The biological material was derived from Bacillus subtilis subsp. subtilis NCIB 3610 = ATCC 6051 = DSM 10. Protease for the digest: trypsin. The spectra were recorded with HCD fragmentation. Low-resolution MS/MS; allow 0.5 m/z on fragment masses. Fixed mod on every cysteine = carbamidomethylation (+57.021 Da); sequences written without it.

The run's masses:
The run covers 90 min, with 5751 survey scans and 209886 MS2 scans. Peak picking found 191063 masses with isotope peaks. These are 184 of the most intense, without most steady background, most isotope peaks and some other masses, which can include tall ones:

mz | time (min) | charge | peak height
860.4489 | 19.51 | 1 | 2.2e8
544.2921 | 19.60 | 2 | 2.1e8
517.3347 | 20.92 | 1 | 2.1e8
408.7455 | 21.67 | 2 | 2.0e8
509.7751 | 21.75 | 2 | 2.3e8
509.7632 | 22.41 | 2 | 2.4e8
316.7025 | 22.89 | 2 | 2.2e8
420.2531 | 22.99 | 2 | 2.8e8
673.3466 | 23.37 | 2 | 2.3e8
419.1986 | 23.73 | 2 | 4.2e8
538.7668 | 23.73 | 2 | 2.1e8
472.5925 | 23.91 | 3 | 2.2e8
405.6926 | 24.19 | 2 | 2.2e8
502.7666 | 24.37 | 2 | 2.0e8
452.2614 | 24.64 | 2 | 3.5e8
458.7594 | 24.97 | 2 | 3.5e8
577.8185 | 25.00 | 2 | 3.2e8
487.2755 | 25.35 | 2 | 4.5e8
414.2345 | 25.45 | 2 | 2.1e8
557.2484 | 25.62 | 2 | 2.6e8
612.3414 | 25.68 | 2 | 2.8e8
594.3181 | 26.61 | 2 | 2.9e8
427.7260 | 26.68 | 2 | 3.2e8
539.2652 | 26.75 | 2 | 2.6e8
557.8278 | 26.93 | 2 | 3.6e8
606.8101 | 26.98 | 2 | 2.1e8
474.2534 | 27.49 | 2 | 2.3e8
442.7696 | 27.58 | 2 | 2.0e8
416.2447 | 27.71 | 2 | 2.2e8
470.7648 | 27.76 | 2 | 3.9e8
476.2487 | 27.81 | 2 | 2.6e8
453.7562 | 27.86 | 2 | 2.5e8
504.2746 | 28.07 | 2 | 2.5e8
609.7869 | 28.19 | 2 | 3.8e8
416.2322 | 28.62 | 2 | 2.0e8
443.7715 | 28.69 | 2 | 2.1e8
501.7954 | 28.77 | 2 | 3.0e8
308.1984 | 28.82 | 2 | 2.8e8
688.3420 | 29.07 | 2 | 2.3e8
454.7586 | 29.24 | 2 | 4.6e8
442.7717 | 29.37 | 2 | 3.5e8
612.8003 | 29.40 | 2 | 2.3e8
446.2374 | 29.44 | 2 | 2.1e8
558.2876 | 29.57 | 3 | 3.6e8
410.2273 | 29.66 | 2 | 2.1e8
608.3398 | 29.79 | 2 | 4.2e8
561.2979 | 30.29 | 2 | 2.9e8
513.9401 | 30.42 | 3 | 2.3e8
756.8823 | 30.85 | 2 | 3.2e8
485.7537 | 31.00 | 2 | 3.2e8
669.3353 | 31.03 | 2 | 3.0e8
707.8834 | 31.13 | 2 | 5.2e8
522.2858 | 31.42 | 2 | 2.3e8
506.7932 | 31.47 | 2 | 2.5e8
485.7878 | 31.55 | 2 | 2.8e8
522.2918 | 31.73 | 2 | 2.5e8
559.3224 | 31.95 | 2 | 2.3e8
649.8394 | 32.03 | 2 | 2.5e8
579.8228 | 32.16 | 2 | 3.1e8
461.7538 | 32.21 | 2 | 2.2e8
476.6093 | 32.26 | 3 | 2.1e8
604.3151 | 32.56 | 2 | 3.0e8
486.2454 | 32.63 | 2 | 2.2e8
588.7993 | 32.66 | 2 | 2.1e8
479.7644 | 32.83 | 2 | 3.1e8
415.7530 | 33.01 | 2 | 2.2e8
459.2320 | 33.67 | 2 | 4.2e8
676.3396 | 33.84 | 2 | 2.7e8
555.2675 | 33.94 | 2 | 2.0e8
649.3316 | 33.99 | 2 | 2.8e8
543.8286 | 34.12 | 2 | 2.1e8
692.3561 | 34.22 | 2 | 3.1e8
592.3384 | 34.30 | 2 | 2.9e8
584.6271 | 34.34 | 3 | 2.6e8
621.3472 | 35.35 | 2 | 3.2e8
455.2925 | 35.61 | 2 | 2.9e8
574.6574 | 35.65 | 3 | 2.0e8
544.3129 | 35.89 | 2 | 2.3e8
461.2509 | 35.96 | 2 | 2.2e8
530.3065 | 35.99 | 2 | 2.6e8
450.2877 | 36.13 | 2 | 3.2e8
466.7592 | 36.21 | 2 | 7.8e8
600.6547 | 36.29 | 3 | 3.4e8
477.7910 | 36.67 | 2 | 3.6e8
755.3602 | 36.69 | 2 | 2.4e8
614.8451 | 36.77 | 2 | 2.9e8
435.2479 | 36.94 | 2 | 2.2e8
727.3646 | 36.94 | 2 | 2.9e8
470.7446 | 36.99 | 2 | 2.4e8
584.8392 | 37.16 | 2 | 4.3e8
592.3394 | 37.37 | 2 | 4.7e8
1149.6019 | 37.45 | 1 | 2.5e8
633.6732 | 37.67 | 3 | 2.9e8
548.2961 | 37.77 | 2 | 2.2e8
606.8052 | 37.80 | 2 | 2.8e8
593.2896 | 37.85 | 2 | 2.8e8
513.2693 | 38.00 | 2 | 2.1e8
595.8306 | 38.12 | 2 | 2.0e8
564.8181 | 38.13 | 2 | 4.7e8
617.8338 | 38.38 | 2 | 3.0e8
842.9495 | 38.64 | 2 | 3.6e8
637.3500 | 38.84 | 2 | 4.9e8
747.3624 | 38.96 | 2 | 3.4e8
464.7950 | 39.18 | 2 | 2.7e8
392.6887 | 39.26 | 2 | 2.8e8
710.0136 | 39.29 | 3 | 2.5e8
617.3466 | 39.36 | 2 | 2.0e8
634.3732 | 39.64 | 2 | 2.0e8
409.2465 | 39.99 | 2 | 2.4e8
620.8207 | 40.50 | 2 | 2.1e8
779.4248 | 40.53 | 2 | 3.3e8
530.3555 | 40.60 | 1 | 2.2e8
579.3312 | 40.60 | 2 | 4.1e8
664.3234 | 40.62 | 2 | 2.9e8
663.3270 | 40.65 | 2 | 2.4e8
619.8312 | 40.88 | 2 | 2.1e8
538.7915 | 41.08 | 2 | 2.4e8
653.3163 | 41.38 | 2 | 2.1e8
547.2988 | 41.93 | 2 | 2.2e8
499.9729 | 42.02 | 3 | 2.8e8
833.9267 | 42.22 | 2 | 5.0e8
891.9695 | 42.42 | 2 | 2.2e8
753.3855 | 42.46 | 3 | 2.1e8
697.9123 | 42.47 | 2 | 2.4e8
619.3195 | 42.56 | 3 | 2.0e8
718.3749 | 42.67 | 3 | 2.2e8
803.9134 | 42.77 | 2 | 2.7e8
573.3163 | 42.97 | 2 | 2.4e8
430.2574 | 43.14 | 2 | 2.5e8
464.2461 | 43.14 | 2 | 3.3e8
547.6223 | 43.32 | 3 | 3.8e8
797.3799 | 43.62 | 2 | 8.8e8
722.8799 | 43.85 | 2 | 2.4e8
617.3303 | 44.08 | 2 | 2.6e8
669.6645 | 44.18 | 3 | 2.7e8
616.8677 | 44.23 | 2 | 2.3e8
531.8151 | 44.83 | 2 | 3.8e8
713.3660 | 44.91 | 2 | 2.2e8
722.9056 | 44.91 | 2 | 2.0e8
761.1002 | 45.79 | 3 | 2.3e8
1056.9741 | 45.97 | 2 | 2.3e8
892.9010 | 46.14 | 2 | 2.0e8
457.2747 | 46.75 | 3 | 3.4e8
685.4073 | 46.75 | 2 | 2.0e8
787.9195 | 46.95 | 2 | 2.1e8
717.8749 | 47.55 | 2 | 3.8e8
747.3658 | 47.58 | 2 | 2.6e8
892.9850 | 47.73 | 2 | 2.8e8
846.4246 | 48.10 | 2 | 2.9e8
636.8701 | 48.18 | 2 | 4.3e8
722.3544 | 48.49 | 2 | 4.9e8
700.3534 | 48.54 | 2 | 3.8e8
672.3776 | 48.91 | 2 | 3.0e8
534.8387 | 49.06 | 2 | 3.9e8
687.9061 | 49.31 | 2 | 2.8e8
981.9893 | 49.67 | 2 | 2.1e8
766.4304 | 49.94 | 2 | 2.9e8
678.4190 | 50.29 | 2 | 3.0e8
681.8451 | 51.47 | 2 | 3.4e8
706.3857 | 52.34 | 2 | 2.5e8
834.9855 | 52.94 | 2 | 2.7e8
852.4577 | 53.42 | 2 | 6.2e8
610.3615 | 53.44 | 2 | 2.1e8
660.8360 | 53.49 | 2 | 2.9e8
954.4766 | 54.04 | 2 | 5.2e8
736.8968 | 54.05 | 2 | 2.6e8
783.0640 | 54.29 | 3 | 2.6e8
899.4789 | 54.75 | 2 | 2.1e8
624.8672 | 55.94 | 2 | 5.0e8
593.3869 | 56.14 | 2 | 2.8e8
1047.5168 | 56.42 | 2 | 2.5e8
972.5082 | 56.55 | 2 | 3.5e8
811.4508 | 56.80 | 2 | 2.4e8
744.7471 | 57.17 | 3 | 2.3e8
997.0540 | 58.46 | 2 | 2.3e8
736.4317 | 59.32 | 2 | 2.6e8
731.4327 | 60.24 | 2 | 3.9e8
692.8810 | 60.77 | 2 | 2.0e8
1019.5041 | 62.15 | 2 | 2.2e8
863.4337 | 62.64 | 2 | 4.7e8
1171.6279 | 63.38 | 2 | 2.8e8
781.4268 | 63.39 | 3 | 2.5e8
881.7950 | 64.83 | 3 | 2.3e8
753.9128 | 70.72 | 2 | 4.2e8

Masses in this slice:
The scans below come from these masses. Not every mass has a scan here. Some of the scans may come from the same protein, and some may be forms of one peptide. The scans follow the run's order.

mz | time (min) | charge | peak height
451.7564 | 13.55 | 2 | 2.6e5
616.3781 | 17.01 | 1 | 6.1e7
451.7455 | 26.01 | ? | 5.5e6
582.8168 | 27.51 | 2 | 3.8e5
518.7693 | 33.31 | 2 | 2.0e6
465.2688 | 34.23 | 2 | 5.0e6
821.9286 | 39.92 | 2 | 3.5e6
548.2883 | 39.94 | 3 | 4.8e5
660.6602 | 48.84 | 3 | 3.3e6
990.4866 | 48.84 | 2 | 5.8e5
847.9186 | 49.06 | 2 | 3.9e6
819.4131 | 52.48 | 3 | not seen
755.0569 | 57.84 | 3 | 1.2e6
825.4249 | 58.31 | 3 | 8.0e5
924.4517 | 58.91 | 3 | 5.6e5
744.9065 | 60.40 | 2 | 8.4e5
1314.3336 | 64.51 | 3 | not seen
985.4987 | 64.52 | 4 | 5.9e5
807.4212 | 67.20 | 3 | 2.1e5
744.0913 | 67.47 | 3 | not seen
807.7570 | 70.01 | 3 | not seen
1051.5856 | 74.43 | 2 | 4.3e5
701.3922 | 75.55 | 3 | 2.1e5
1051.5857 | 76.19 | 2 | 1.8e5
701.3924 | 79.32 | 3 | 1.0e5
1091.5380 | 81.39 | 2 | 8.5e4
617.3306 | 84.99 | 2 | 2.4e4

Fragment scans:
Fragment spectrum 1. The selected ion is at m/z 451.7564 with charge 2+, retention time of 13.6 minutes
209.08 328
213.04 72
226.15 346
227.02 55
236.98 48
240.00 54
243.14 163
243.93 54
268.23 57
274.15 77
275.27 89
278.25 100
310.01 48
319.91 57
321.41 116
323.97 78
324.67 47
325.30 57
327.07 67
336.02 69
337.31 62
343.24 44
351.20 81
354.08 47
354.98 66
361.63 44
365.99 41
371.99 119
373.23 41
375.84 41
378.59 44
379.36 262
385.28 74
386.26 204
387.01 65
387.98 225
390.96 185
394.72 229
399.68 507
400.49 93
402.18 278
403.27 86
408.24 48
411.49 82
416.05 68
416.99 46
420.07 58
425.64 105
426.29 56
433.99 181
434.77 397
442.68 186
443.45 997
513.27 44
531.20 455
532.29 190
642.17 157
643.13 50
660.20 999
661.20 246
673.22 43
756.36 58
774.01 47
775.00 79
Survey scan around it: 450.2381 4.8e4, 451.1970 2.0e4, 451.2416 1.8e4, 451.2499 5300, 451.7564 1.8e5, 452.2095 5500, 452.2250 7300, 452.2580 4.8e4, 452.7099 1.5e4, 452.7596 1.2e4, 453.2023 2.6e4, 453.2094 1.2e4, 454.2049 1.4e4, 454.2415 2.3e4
Identified fragments: 402.18 = y3 +VRK | 531.20 = y4 +E | 660.20 = y5 +E | 394.72 = y6++ +K | 243.14 = b2 +NK | 371.99 = b3 +E | 756.36 = b6 +EVR | 513.27 = y4-H2O | 642.17 = y5-H2O | 226.15 = b2-NH3 | 354.08 = b3-H2O | 354.98 = b3-NH3 | 442.68 = parent-H2O++ | 443.45 = parent-NH3++ | 403.27 = y3 13C | 532.29 = y4 13C | 643.13 = y5-H2O 13C | 661.20 = y5 13C
First choice: NKEEVRK, high

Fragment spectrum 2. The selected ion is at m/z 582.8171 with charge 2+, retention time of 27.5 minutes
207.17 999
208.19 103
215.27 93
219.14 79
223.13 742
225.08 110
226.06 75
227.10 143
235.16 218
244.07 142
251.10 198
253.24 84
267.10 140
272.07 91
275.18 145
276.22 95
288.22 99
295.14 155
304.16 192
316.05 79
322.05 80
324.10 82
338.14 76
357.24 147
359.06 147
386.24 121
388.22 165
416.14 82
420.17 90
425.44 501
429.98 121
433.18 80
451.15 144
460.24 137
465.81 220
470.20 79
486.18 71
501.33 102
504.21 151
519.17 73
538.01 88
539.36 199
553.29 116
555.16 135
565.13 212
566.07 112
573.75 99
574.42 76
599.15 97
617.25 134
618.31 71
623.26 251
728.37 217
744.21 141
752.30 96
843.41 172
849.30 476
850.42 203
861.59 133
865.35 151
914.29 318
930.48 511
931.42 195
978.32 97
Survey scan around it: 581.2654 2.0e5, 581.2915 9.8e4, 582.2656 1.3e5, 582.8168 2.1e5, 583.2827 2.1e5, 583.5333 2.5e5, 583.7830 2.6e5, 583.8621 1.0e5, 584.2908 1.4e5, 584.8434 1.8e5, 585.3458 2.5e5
Identified fragments: 275.18 = y2 +KK | 388.22 = y3 +L | 501.33 = y4 +I | 316.05 = y5++ +E | 930.48 = y8 +GEN | 465.81 = y8++ | 539.36 = y9++ +F | 235.16 = b2 +SF | 207.17 = a2 | 573.75 = parent-H2O++ | 931.42 = y8 13C
First choice: SFGENEILKK, high

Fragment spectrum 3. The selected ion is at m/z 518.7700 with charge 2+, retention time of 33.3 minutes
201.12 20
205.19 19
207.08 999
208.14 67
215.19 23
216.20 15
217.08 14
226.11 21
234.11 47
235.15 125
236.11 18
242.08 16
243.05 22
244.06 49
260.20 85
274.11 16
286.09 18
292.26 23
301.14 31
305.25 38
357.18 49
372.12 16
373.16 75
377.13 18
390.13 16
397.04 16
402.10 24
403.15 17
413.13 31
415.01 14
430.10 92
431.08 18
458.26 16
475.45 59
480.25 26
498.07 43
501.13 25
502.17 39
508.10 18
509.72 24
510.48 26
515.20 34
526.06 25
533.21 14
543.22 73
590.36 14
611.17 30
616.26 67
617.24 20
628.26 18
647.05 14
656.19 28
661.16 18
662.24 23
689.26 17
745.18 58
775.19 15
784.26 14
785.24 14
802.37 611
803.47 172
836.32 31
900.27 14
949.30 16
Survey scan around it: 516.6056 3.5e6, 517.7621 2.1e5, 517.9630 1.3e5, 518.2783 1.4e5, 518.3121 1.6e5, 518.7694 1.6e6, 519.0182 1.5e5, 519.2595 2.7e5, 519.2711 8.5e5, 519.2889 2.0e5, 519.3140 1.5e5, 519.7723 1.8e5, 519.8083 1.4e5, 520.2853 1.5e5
Against scan 2, the neutral mass is about 128.09 Da lighter. The peaks in common include that scan's b2. Moved by the same mass: that scan's y3 to 260.20 (y2 here), y4 to 373.16 (y3 here), y8 to 802.37 (y7 here).
Identified fragments: 260.20 = y2 +LK | 373.16 = y3 +I | 502.17 = y4 +E | 616.26 = y5 +N | 745.18 = y6 +E | 802.37 = y7 +G | 235.15 = b2 +SF | 207.08 = a2 | 509.72 = parent-H2O++ | 617.24 = y5 13C | 803.47 = y7 13C
First choice: SFGENEILK, high

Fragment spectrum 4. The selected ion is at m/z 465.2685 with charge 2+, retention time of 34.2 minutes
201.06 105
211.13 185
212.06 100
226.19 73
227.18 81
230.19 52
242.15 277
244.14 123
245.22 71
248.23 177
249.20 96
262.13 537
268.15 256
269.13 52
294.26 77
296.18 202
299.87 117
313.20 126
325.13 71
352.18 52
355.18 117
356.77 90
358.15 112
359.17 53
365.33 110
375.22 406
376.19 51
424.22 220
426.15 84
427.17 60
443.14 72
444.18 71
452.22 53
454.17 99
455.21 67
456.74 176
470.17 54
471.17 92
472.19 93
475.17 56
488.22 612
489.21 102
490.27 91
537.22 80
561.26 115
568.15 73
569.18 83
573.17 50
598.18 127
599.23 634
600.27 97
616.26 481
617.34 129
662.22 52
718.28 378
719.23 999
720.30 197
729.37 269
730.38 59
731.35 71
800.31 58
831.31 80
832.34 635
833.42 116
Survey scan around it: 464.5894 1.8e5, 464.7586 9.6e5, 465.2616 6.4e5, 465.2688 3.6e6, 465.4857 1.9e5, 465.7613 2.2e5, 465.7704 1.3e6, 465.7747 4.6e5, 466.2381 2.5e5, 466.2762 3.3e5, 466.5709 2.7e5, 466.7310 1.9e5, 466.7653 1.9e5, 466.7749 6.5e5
Identified fragments: 262.13 = y2 +DK | 375.22 = y3 +L | 488.22 = y4 +L | 616.26 = y5 +Q | 729.37 = y6 +I | 365.33 = y6++ | 201.06 = b2 +EA | 358.15 = y3-NH3 | 470.17 = y4-H2O | 471.17 = y4-NH3 | 599.23 = y5-NH3 | 296.18 = b3-H2O | 424.22 = b4-H2O | 537.22 = b5-H2O | 376.19 = y3 13C | 489.21 = y4 13C | 600.27 = y5-NH3 13C | 617.34 = y5 13C | 730.38 = y6 13C
First choice: EAIQLLDK, high

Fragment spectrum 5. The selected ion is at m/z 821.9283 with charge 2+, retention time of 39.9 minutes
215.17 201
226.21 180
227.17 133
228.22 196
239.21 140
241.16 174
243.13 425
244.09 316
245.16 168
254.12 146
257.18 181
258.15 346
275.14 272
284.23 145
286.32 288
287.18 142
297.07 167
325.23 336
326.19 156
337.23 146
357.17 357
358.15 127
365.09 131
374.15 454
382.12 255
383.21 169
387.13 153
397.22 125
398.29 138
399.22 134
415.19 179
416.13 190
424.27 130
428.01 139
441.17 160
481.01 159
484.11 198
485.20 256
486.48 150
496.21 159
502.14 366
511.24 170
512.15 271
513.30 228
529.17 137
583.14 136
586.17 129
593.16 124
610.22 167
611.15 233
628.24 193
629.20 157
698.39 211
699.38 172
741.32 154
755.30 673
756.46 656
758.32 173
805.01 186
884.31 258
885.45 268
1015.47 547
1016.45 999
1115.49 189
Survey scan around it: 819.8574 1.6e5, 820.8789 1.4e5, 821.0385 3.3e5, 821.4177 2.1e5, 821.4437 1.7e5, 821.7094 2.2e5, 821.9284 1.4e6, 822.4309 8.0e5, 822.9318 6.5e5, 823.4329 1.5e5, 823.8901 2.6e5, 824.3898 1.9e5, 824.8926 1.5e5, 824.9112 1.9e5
Identified fragments: 275.14 = y2 +QK | 374.15 = y3 +V | 502.14 = y4 +Q | 698.39 = y6 +PV | 755.30 = y7 +G | 884.31 = y8 +E | 1015.47 = y9 +M | 415.19 = b4 | 529.17 = b5 +N | 628.24 = b6 +V | 357.17 = y3-NH3 | 484.11 = y4-H2O | 485.20 = y4-NH3 | 397.22 = b4-H2O | 511.24 = b5-H2O | 512.15 = b5-NH3 | 610.22 = b6-H2O | 611.15 = b6-NH3 | 741.32 = b7-H2O | 258.15 = a3 | 387.13 = a4
First choice: TALENVMEGPVQVQK, high

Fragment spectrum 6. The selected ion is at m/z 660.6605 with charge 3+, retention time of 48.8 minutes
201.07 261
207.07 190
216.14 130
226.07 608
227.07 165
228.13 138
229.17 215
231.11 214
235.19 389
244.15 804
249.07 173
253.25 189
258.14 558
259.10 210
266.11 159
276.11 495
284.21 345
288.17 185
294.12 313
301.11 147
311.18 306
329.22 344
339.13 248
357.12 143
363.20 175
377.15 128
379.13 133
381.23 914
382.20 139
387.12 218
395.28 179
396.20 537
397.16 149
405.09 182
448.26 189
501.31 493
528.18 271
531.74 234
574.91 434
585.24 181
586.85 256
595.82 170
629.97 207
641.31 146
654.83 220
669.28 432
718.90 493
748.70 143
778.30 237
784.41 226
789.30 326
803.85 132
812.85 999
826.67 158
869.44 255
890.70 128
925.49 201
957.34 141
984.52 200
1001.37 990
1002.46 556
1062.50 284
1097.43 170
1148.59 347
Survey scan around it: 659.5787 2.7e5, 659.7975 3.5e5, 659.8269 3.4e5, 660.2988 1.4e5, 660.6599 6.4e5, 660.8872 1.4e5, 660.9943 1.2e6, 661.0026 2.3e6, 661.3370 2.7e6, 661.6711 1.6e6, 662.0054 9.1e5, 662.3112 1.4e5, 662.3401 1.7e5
Identified fragments: 276.11 = y2 +TR | 377.15 = y3 +T | 448.26 = y4 +A | 585.24 = y5 +H | 789.30 = y7 +GF | 395.28 = y7++ | 1001.37 = y9 +PD | 501.31 = y9++ | 1148.59 = y10 +F | 574.91 = y10++ | 826.67 = y14++ | 890.70 = y16++ +GA | 201.07 = b2 +SL | 258.14 = b3 +G | 329.22 = b4 +A | 311.18 = b4-H2O | 301.11 = a4 | 654.83 = parent-H2O+++ | 1002.46 = y9 13C
First choice: SLGAVEFQFPDGFHATTR, high

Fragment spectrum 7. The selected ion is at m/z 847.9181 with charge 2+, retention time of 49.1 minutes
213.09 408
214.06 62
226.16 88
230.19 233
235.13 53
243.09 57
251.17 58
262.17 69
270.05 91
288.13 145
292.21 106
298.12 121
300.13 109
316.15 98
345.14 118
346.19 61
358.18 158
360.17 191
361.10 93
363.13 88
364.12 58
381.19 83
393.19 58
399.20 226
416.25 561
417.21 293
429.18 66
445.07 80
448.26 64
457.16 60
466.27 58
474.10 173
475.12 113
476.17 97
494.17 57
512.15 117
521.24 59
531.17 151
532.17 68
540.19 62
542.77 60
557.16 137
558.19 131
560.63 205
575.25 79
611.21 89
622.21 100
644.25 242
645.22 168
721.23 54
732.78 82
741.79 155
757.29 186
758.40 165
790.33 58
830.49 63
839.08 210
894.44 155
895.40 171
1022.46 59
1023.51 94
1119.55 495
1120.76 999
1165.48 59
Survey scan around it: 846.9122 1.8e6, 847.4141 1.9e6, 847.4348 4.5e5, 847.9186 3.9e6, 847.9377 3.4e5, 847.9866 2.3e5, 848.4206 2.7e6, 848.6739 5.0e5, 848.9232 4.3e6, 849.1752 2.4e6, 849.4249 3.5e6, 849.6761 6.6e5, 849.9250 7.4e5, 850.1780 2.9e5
Identified fragments: 230.19 = y2 +PN | 358.18 = y3 +K | 521.24 = y4 +Y | 622.21 = y5 +T | 721.23 = y6 +V | 1165.48 = y10 | 316.15 = b2 +EW | 213.09 = y2-NH3 | 298.12 = b2-H2O | 399.20 = b3-H2O | 512.15 = b4-H2O | 288.13 = a2 | 839.08 = parent-H2O++
First choice: EWTISDIEVTYKPN, high

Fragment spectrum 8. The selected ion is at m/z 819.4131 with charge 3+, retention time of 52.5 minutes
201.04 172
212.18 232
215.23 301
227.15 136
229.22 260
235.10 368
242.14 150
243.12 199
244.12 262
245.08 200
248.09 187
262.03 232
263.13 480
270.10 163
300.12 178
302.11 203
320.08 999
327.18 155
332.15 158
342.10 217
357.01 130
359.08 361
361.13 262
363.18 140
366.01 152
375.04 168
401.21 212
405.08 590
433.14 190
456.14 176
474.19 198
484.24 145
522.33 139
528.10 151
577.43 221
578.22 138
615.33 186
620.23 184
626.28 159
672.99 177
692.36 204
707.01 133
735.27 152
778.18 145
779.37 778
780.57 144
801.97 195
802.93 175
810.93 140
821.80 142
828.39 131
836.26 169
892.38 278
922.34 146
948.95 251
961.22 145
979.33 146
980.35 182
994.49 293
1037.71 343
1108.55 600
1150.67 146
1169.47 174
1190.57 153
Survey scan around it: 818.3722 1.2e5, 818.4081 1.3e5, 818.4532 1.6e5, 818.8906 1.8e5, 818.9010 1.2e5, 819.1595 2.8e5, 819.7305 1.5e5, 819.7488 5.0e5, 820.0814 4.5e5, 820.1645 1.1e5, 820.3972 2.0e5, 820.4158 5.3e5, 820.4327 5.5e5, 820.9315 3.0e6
Identified fragments: none made
First choice: no confident match

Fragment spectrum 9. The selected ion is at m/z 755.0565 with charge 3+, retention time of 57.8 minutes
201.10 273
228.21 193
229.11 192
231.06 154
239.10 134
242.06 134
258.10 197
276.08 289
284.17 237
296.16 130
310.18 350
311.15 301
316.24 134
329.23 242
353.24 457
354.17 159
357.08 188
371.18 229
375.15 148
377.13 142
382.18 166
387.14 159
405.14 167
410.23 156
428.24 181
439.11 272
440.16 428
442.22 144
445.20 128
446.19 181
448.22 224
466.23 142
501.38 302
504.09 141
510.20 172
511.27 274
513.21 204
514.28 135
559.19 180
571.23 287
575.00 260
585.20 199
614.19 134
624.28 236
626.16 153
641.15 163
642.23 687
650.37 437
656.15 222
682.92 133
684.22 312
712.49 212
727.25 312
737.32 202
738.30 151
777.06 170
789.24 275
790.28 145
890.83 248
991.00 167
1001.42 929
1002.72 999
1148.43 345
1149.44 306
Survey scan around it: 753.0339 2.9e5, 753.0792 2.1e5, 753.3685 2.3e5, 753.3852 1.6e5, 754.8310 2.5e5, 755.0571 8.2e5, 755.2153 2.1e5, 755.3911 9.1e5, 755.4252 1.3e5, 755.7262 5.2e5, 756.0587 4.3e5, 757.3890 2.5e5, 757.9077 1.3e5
Against scan 6, this peptide measures about 283.19 Da heavier. Shared peaks include that scan's y3, y4, y5, y7, y9, y9++, y10 and y16++.
Identified fragments: 276.08 = y2 +TR | 377.13 = y3 +T | 448.22 = y4 +A | 585.20 = y5 +H | 789.24 = y7 +GF | 1001.42 = y9 +PD | 501.38 = y9++ | 1148.43 = y10 +F | 712.49 = y12++ +FQ | 777.06 = y13++ +E | 890.83 = y16++ +GAV | 284.17 = b3 +AVL | 371.18 = b4 +S | 258.10 = y2-H2O | 353.24 = b4-H2O | 466.23 = b5-H2O | 575.00 = y10++ or y15+++ | 354.17 = b4-H2O 13C | 790.28 = y7 13C | 1149.44 = y10 13C
First choice: AVLSLGAVEFQFPDGFHATTR, high

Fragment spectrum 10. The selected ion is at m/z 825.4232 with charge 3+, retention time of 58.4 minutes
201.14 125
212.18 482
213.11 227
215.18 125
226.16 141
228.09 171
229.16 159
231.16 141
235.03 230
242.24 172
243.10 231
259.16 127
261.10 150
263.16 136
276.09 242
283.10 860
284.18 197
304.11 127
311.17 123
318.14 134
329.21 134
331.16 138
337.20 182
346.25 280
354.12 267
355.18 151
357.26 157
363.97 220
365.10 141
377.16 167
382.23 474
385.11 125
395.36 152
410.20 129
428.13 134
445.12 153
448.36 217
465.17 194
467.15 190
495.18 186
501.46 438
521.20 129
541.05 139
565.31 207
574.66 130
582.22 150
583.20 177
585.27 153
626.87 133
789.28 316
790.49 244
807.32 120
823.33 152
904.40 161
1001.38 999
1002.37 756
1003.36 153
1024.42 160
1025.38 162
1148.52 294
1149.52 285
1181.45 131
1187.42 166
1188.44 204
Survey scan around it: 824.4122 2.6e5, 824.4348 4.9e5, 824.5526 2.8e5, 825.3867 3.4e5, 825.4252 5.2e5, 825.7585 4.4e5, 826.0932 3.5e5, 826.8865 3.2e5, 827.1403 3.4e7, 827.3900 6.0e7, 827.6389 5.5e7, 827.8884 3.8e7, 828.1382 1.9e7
Relative to scan 9, this peptide measures about 211.10 Da heavier. Recurring here: that scan's y2, y3, y4, y5, y7, y9, y9++ and y10. Moved by the same mass: scan 9's b3 to 495.18 (b5 here), b4 to 582.22 (b6 here).
Identified fragments: 276.09 = y2 +TR | 377.16 = y3 +T | 448.36 = y4 +A | 585.27 = y5 +H | 789.28 = y7 +GF | 395.36 = y7++ | 904.40 = y8 +D | 1001.38 = y9 +P | 501.46 = y9++ | 1148.52 = y10 +F | 212.18 = b2 +PN | 283.10 = b3 +A | 382.23 = b4 +V | 495.18 = b5 +L | 582.22 = b6 +S | 823.33 = b9 +LGA | 565.31 = b6-NH3 | 1002.37 = y9 13C
First choice: PNAVLSLGAVEFQFPDGFHATTR, high

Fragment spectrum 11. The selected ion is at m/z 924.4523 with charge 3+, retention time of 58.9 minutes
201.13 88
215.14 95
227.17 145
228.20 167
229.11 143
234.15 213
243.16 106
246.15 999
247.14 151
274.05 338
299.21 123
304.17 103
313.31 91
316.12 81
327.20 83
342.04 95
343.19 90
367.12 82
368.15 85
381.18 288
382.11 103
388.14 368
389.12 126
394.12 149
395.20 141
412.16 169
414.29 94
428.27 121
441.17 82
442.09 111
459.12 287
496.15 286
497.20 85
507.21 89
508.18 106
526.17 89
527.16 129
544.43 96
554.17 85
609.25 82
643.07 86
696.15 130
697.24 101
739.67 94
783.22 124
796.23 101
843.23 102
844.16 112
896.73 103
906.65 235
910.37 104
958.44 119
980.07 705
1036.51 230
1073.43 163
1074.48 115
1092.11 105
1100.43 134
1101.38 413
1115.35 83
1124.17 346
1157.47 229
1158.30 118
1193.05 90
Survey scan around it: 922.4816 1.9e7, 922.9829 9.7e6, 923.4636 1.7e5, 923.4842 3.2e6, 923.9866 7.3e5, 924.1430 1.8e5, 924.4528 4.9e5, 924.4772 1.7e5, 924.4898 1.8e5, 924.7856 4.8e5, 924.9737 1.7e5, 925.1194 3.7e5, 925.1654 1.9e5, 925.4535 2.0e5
Identified fragments: 234.15 = y2 +SK | 381.18 = y3 +F | 496.15 = y4 +D | 609.25 = y5 +I | 696.15 = y6 +S | 843.23 = y7 +F | 958.44 = y8 +D | 1073.43 = y9 +D | 1100.43 = y19++ | 1157.47 = y20++ +L | 1193.05 = y21++ +A | 274.05 = b2 +CL | 388.14 = b3 +N | 459.12 = b4 +A | 441.17 = b4-H2O | 442.09 = b4-NH3 | 554.17 = b5-H2O | 246.15 = a2 | 382.11 = y3 13C | 389.12 = b3 13C | 497.20 = y4 13C | 1074.48 = y9 13C
First choice: CLNALEIPNRGELAFDDFSIDFSK, high

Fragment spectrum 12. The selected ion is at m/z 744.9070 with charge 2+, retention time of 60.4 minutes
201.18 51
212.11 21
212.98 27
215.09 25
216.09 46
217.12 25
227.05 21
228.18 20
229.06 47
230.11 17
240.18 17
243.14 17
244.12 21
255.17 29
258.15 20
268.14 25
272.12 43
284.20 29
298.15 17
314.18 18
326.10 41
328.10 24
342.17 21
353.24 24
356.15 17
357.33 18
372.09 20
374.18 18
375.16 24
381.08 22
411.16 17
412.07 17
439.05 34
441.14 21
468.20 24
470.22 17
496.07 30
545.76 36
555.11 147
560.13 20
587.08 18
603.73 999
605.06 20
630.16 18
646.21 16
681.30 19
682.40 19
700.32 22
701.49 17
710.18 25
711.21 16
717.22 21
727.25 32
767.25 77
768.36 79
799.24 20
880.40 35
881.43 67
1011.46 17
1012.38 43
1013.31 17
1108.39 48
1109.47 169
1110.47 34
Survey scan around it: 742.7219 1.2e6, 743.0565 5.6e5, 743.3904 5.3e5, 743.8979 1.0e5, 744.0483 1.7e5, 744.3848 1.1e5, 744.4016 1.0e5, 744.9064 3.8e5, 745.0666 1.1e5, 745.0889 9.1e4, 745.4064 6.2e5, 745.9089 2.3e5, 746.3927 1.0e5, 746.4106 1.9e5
Identified fragments: 272.12 = y2 +PR | 710.18 = y6 | 767.25 = y7 +G | 880.40 = y8 +I | 1108.39 = y10 +PM | 555.11 = y10++ | 603.73 = y11++ +P | 284.20 = b3 +IGL | 381.08 = b4 +P | 255.17 = y2-NH3 | 353.24 = a4
First choice: IGLPPMIGSGFFPR, high

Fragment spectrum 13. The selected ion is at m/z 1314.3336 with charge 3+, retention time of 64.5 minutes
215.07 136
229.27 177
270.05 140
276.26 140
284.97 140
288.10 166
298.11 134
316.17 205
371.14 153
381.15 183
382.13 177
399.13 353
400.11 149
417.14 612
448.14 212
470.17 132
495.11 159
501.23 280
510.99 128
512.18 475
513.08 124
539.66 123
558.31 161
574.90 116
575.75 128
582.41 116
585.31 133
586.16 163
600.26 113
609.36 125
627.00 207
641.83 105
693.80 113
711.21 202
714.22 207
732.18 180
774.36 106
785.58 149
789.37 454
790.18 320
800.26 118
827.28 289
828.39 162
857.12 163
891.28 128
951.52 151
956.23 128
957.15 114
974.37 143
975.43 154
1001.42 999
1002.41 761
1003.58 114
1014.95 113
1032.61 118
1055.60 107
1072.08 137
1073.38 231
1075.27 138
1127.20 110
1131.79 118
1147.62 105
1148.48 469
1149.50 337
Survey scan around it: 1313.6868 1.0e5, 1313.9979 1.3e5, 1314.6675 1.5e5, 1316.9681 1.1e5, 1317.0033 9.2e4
Identified fragments: 276.26 = y2 +TR | 448.14 = y4 +AT | 585.31 = y5 +H | 789.37 = y7 +GF | 1001.42 = y9 +PD | 501.23 = y9++ | 1148.48 = y10 +F | 574.90 = y10++ | 316.17 = b2 +EW | 417.14 = b3 +T | 974.37 = b8 | 1073.38 = b9 +V | 298.11 = b2-H2O | 399.13 = b3-H2O | 512.18 = b4-H2O | 827.28 = b7-H2O | 288.10 = a2 | 714.22 = b6-H2O or y6-H2O | 732.18 = b6 or y6 | 956.23 = y26+++ or b8-H2O | 513.08 = b4-H2O 13C | 828.39 = b7-H2O 13C | 1002.41 = y9 13C | 1149.50 = y10 13C
First choice: EWTISDIEVTYKPNAVLSLGAVEFQFPDGFHATTR at M+2, fairly high

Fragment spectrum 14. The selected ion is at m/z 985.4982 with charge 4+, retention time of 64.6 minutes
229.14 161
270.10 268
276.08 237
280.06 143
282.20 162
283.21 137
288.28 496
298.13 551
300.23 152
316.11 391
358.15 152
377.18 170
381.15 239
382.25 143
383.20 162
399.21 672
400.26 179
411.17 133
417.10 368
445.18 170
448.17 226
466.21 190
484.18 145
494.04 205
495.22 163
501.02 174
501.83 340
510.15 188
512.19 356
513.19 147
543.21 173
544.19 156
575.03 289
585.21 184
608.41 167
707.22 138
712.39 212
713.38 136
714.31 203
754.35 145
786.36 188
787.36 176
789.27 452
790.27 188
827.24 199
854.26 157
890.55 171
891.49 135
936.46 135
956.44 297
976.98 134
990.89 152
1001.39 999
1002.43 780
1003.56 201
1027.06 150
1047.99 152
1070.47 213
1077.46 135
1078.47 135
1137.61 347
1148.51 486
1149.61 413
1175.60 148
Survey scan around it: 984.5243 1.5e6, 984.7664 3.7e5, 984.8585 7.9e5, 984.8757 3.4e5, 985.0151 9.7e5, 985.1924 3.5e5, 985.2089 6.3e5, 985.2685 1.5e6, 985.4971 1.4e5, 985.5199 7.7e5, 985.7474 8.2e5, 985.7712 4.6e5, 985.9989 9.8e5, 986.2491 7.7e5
Compared with scan 10, this peptide measures about 1464.72 Da heavier. Recurring here: that scan's y2, y3, y4, y5, y7, y9 and y10.
Identified fragments: 276.08 = y2 +TR | 377.18 = y3 +T | 448.17 = y4 +A | 585.21 = y5 +H | 789.27 = y7 +GF | 1001.39 = y9 +PD | 1148.51 = y10 +F | 712.39 = y12++ +FQ | 890.55 = y16++ | 990.89 = y18++ +SL | 1137.61 = y31+++ | 316.11 = b2 +EW | 417.10 = b3 +T | 298.13 = b2-H2O | 512.19 = b4-H2O | 714.31 = y6-H2O or b6-H2O | 956.44 = b8-H2O or y26+++ | 513.19 = b4-H2O 13C | 790.27 = y7 13C | 1002.43 = y9 13C | 1149.61 = y10 13C
First choice: EWTISDIEVTYKPNAVLSLGAVEFQFPDGFHATTR, fairly high

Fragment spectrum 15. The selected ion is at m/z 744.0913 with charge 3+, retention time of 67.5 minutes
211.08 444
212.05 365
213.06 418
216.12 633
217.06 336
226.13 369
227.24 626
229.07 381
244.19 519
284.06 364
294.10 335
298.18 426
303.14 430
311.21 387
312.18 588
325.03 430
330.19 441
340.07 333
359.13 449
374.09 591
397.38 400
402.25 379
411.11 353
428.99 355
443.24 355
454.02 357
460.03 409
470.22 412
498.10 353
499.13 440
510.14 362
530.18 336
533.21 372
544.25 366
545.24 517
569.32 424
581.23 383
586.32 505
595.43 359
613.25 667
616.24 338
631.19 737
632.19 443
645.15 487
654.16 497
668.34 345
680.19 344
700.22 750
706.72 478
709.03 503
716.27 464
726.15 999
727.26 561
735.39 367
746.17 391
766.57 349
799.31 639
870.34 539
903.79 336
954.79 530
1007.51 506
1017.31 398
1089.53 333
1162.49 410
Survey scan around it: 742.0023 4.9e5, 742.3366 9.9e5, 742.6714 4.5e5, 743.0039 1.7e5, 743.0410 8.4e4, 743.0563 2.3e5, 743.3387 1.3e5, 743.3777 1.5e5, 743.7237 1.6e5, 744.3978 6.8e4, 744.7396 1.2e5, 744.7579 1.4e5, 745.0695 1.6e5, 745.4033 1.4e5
Identified fragments: 303.14 = y2 +RK | 402.25 = y3 +V | 533.21 = y4 +M | 903.79 = y16++ | 211.08 = b2 +LP | 1007.51 = y8 or b10
First choice: LPLTLDLLGASEFDLVMVRK, fairly high

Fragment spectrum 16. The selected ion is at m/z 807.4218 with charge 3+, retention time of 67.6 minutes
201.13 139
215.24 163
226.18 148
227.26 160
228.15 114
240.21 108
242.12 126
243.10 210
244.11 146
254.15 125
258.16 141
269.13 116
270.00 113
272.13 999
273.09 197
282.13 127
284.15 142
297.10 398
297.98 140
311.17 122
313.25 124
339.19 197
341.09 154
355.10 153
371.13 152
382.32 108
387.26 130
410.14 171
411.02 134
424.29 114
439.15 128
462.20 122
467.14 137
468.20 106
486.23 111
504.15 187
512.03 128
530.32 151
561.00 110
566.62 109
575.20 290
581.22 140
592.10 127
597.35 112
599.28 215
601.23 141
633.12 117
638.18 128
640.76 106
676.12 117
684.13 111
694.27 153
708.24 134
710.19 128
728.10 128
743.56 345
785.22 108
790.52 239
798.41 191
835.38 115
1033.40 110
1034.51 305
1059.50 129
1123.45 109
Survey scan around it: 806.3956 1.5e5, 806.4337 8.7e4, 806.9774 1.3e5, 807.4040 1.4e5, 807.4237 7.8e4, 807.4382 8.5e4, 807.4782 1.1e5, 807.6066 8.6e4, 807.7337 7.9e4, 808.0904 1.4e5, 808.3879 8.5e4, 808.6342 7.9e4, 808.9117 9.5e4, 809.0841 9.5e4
Identified fragments: 387.26 = y3 +DPR | 599.28 = y5 +VI | 798.41 = y14++ | 371.13 = b4 | 676.12 = b14++ | 467.14 = b5-H2O | 254.15 = y2-H2O or b3-H2O | 272.13 = y2 or b3 | 694.27 = b8-H2O or y6-H2O | 1123.45 = b22++ or y10-H2O
First choice: GDVVNGLGIGSFYAETQLVIDPR, low

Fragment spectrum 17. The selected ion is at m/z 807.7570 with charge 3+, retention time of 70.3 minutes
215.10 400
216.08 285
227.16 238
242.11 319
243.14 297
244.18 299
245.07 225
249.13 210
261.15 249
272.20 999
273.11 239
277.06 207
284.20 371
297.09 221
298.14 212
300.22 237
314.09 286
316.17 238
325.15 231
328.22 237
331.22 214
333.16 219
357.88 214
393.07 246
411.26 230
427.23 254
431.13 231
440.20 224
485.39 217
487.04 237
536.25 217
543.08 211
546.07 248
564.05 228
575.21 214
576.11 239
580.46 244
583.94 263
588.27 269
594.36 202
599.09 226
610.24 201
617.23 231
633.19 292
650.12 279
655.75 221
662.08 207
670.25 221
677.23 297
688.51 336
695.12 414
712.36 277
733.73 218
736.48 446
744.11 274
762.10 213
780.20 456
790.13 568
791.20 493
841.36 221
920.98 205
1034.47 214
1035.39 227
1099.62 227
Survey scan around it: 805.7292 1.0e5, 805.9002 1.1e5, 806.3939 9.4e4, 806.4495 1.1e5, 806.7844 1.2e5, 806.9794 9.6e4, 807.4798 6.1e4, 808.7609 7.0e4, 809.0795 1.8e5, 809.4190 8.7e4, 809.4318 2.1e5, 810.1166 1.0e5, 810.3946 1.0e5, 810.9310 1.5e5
Identified fragments: none made
First choice: no confident match

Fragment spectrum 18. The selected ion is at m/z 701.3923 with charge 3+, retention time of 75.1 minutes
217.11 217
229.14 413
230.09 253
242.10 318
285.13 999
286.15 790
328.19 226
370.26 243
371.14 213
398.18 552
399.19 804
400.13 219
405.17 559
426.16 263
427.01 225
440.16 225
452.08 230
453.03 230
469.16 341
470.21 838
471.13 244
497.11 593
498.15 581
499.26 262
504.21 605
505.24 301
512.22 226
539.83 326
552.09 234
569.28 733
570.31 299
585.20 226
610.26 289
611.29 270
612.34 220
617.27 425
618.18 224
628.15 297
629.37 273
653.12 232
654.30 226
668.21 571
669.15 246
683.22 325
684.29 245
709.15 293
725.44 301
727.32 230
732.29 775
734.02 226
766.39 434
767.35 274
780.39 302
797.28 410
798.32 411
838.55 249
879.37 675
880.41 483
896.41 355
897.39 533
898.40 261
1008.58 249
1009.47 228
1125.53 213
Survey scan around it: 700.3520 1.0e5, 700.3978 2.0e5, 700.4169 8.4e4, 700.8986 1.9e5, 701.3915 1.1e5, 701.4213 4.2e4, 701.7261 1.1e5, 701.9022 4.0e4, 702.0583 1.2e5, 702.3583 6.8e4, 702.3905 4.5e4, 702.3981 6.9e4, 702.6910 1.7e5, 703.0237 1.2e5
Identified fragments: 405.17 = y3 +MVR | 504.21 = y4 +V | 617.27 = y5 +L | 732.29 = y6 +D | 879.37 = y7 +F | 1008.58 = y8 +E | 725.44 = y13++ | 766.39 = b7 | 469.16 = b9++ +LG | 440.16 = y7++ or b8++ | 618.18 = y5 13C | 767.35 = b7 13C | 880.41 = y7 13C
First choice: LPLTLDLLGASEFDLVMVR, high

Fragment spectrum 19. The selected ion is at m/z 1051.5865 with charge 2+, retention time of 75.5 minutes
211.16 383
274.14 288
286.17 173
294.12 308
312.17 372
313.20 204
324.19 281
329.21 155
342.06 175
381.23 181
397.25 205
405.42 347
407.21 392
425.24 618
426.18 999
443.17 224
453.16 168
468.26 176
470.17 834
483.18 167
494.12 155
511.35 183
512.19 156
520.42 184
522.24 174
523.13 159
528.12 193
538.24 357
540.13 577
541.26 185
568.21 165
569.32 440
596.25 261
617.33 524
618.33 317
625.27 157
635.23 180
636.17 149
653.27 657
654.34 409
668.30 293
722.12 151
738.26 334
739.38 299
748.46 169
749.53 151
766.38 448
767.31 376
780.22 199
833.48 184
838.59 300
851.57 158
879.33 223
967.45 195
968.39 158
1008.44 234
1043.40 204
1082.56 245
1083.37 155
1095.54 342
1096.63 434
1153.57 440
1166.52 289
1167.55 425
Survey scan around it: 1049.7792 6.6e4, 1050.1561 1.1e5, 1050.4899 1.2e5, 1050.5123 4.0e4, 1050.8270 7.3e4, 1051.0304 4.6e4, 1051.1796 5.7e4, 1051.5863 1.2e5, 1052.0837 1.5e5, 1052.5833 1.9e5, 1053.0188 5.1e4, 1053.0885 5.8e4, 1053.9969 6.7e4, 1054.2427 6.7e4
Same neutral mass as scan 18, in a different charge state and at about the same time. Shared peaks include that scan's b7, y3, y5 and y8.
Identified fragments: 274.14 = y2 +VR | 405.42 = y3 +M | 617.33 = y5 +LV | 1008.44 = y8 +EFD | 1095.54 = y9 +S | 1166.52 = y10 +A | 211.16 = b2 +LP | 324.19 = b3 +L | 425.24 = b4 +T | 538.24 = b5 +L | 653.27 = b6 +D | 766.38 = b7 +L | 407.21 = b4-H2O | 520.42 = b5-H2O | 635.23 = b6-H2O | 748.46 = b7-H2O | 397.25 = a4 | 625.27 = a6 | 851.57 = a8 | 879.33 = y7 or b8
First choice: LPLTLDLLGASEFDLVMVR, high

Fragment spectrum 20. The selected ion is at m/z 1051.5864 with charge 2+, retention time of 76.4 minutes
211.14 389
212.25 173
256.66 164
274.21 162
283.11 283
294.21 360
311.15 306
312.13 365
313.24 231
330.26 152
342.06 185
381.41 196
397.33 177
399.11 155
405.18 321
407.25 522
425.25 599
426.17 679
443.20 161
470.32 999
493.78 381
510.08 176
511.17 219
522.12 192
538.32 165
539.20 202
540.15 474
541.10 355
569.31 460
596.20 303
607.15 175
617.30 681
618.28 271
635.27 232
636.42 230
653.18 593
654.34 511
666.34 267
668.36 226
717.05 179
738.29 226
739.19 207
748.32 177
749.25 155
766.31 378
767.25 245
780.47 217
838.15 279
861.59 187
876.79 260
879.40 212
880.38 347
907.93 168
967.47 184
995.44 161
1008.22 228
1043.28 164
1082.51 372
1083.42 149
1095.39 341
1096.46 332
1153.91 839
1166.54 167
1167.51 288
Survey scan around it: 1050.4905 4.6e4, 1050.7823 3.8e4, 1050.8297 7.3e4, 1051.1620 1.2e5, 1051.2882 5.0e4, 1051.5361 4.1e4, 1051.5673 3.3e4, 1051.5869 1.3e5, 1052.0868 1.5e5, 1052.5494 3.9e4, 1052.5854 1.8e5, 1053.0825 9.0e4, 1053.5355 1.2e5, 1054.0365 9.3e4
The same precursor as scan 19. Shared peaks include that scan's b6, b7, y2, y3, y5, y8, y9 and y10.
Identified fragments: 274.21 = y2 +VR | 405.18 = y3 +M | 617.30 = y5 +LV | 1008.22 = y8 +EFD | 1095.39 = y9 +S | 1166.54 = y10 +A | 211.14 = b2 +LP | 425.25 = b4 +LT | 538.32 = b5 +L | 653.18 = b6 +D | 766.31 = b7 +L | 407.25 = b4-H2O | 635.27 = b6-H2O | 748.32 = b7-H2O | 397.33 = a4 | 738.29 = a7 | 879.40 = y7 or b8 | 618.28 = y5 13C | 767.25 = b7 13C
First choice: LPLTLDLLGASEFDLVMVR, fairly high

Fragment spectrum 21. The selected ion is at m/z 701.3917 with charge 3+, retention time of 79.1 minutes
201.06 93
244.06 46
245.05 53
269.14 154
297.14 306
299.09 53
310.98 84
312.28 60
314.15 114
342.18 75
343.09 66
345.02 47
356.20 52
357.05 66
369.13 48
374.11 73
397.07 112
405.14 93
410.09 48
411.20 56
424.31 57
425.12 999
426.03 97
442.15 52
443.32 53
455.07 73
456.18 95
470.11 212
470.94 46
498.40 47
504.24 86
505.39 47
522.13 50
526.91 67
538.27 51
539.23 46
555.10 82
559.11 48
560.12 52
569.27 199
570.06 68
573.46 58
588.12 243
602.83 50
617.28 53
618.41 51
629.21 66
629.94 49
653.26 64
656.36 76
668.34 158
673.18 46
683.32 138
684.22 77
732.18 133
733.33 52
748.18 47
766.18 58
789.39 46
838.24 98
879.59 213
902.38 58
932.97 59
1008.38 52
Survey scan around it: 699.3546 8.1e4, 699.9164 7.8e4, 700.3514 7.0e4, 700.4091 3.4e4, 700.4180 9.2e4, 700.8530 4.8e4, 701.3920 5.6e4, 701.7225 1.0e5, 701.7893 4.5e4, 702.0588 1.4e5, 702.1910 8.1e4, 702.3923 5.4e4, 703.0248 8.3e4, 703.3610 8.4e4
Same precursor as scan 18, but 4 min later. Shared peaks include that scan's y3, y4, y5, y6 and y8.
Identified fragments: 405.14 = y3 +MVR | 504.24 = y4 +V | 617.28 = y5 +L | 732.18 = y6 +D | 1008.38 = y8 +EF | 425.12 = b4 | 538.27 = b5 +L | 653.26 = b6 +D | 879.59 = b8 or y7 | 426.03 = b4 13C | 733.33 = y6 13C
First choice: LPLTLDLLGASEFDLVMVR, high

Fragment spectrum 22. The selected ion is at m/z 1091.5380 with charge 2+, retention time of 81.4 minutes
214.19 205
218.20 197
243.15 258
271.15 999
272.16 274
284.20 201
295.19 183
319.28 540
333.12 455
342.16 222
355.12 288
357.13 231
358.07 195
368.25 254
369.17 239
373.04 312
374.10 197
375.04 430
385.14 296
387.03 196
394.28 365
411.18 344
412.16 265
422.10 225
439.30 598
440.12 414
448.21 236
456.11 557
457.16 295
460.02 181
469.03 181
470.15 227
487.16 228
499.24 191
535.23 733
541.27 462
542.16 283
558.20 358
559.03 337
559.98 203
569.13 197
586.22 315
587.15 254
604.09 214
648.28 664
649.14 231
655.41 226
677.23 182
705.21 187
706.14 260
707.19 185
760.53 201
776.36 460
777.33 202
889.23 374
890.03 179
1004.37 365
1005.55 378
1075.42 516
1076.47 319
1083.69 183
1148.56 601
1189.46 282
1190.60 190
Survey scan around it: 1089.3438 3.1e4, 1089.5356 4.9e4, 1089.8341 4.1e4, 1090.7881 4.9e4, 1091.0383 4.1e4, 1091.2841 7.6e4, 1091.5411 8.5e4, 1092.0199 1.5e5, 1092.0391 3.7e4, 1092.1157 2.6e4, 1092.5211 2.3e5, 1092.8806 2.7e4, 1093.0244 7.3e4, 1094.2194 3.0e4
Identified fragments: none made
First choice: none found

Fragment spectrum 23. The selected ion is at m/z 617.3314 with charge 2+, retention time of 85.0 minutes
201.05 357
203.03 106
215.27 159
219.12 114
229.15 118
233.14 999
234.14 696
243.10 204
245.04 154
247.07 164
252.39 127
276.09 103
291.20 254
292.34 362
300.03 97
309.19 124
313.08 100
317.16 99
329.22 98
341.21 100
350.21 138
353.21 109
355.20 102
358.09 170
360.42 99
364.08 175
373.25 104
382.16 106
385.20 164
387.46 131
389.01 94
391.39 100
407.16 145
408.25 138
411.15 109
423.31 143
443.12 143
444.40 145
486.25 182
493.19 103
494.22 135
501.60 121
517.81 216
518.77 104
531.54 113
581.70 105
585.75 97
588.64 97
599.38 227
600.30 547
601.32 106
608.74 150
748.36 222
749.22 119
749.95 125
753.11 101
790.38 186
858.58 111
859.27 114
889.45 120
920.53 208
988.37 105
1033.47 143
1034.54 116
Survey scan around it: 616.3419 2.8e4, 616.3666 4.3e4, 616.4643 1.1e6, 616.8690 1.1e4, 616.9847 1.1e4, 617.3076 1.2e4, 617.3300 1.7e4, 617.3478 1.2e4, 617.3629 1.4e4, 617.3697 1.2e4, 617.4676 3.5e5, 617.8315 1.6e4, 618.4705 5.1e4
Identified fragments: none made
First choice: unidentified

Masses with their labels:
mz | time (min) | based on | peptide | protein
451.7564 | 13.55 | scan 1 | NKEEVRK | tcyC
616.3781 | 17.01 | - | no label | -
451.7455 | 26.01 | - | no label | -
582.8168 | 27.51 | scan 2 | SFGENEILKK | tcyC
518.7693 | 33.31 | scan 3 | SFGENEILK | tcyC
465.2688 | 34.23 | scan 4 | EAIQLLDK | tcyC
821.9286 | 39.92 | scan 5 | TALENVMEGPVQVQK | tcyC
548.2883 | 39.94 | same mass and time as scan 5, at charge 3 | TALENVMEGPVQVQK | tcyC
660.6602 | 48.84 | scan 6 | SLGAVEFQFPDGFHATTR | bslB
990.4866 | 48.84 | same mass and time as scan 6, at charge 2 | SLGAVEFQFPDGFHATTR | bslB
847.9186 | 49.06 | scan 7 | EWTISDIEVTYKPN | bslB
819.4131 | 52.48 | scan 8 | no label | -
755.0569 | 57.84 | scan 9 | AVLSLGAVEFQFPDGFHATTR | bslB
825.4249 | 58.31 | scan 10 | PNAVLSLGAVEFQFPDGFHATTR | bslB
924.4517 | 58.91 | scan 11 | CLNALEIPNRGELAFDDFSIDFSK | tcyC
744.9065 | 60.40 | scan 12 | IGLPPMIGSGFFPR | ywbI
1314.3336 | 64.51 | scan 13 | EWTISDIEVTYKPNAVLSLGAVEFQFPDGFHATTR at M+2 | bslB
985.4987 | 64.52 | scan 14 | EWTISDIEVTYKPNAVLSLGAVEFQFPDGFHATTR | bslB
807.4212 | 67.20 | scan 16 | GDVVNGLGIGSFYAETQLVIDPR (uncertain) | bslB, if the peptide is right
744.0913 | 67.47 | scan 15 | LPLTLDLLGASEFDLVMVRK | bslB
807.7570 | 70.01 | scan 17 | no label | -
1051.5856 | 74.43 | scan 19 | LPLTLDLLGASEFDLVMVR | bslB
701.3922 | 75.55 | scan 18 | LPLTLDLLGASEFDLVMVR | bslB
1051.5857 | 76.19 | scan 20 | LPLTLDLLGASEFDLVMVR | bslB
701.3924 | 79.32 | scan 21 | LPLTLDLLGASEFDLVMVR | bslB
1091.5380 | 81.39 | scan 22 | no label | -
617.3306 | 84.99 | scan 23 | no label | -

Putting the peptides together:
- Scans 1, 2, 3, 4, 5 and 11: 6 peptides of L-cystine import ATP-binding protein TcyC (tcyC, P39456). These scans cover residues 10-19, 46-69, 97-111 and 113-127 of its 247 residues.
- Scans 6, 7, 9, 10, 13, 14, 15, 18, 19, 20 and 21: 7 peptides of Probable biofilm-surface layer protein B (bslB, P39632). These scans cover residues 45-79 and 101-120 of its 154 residues. Scan 16 may belong here too.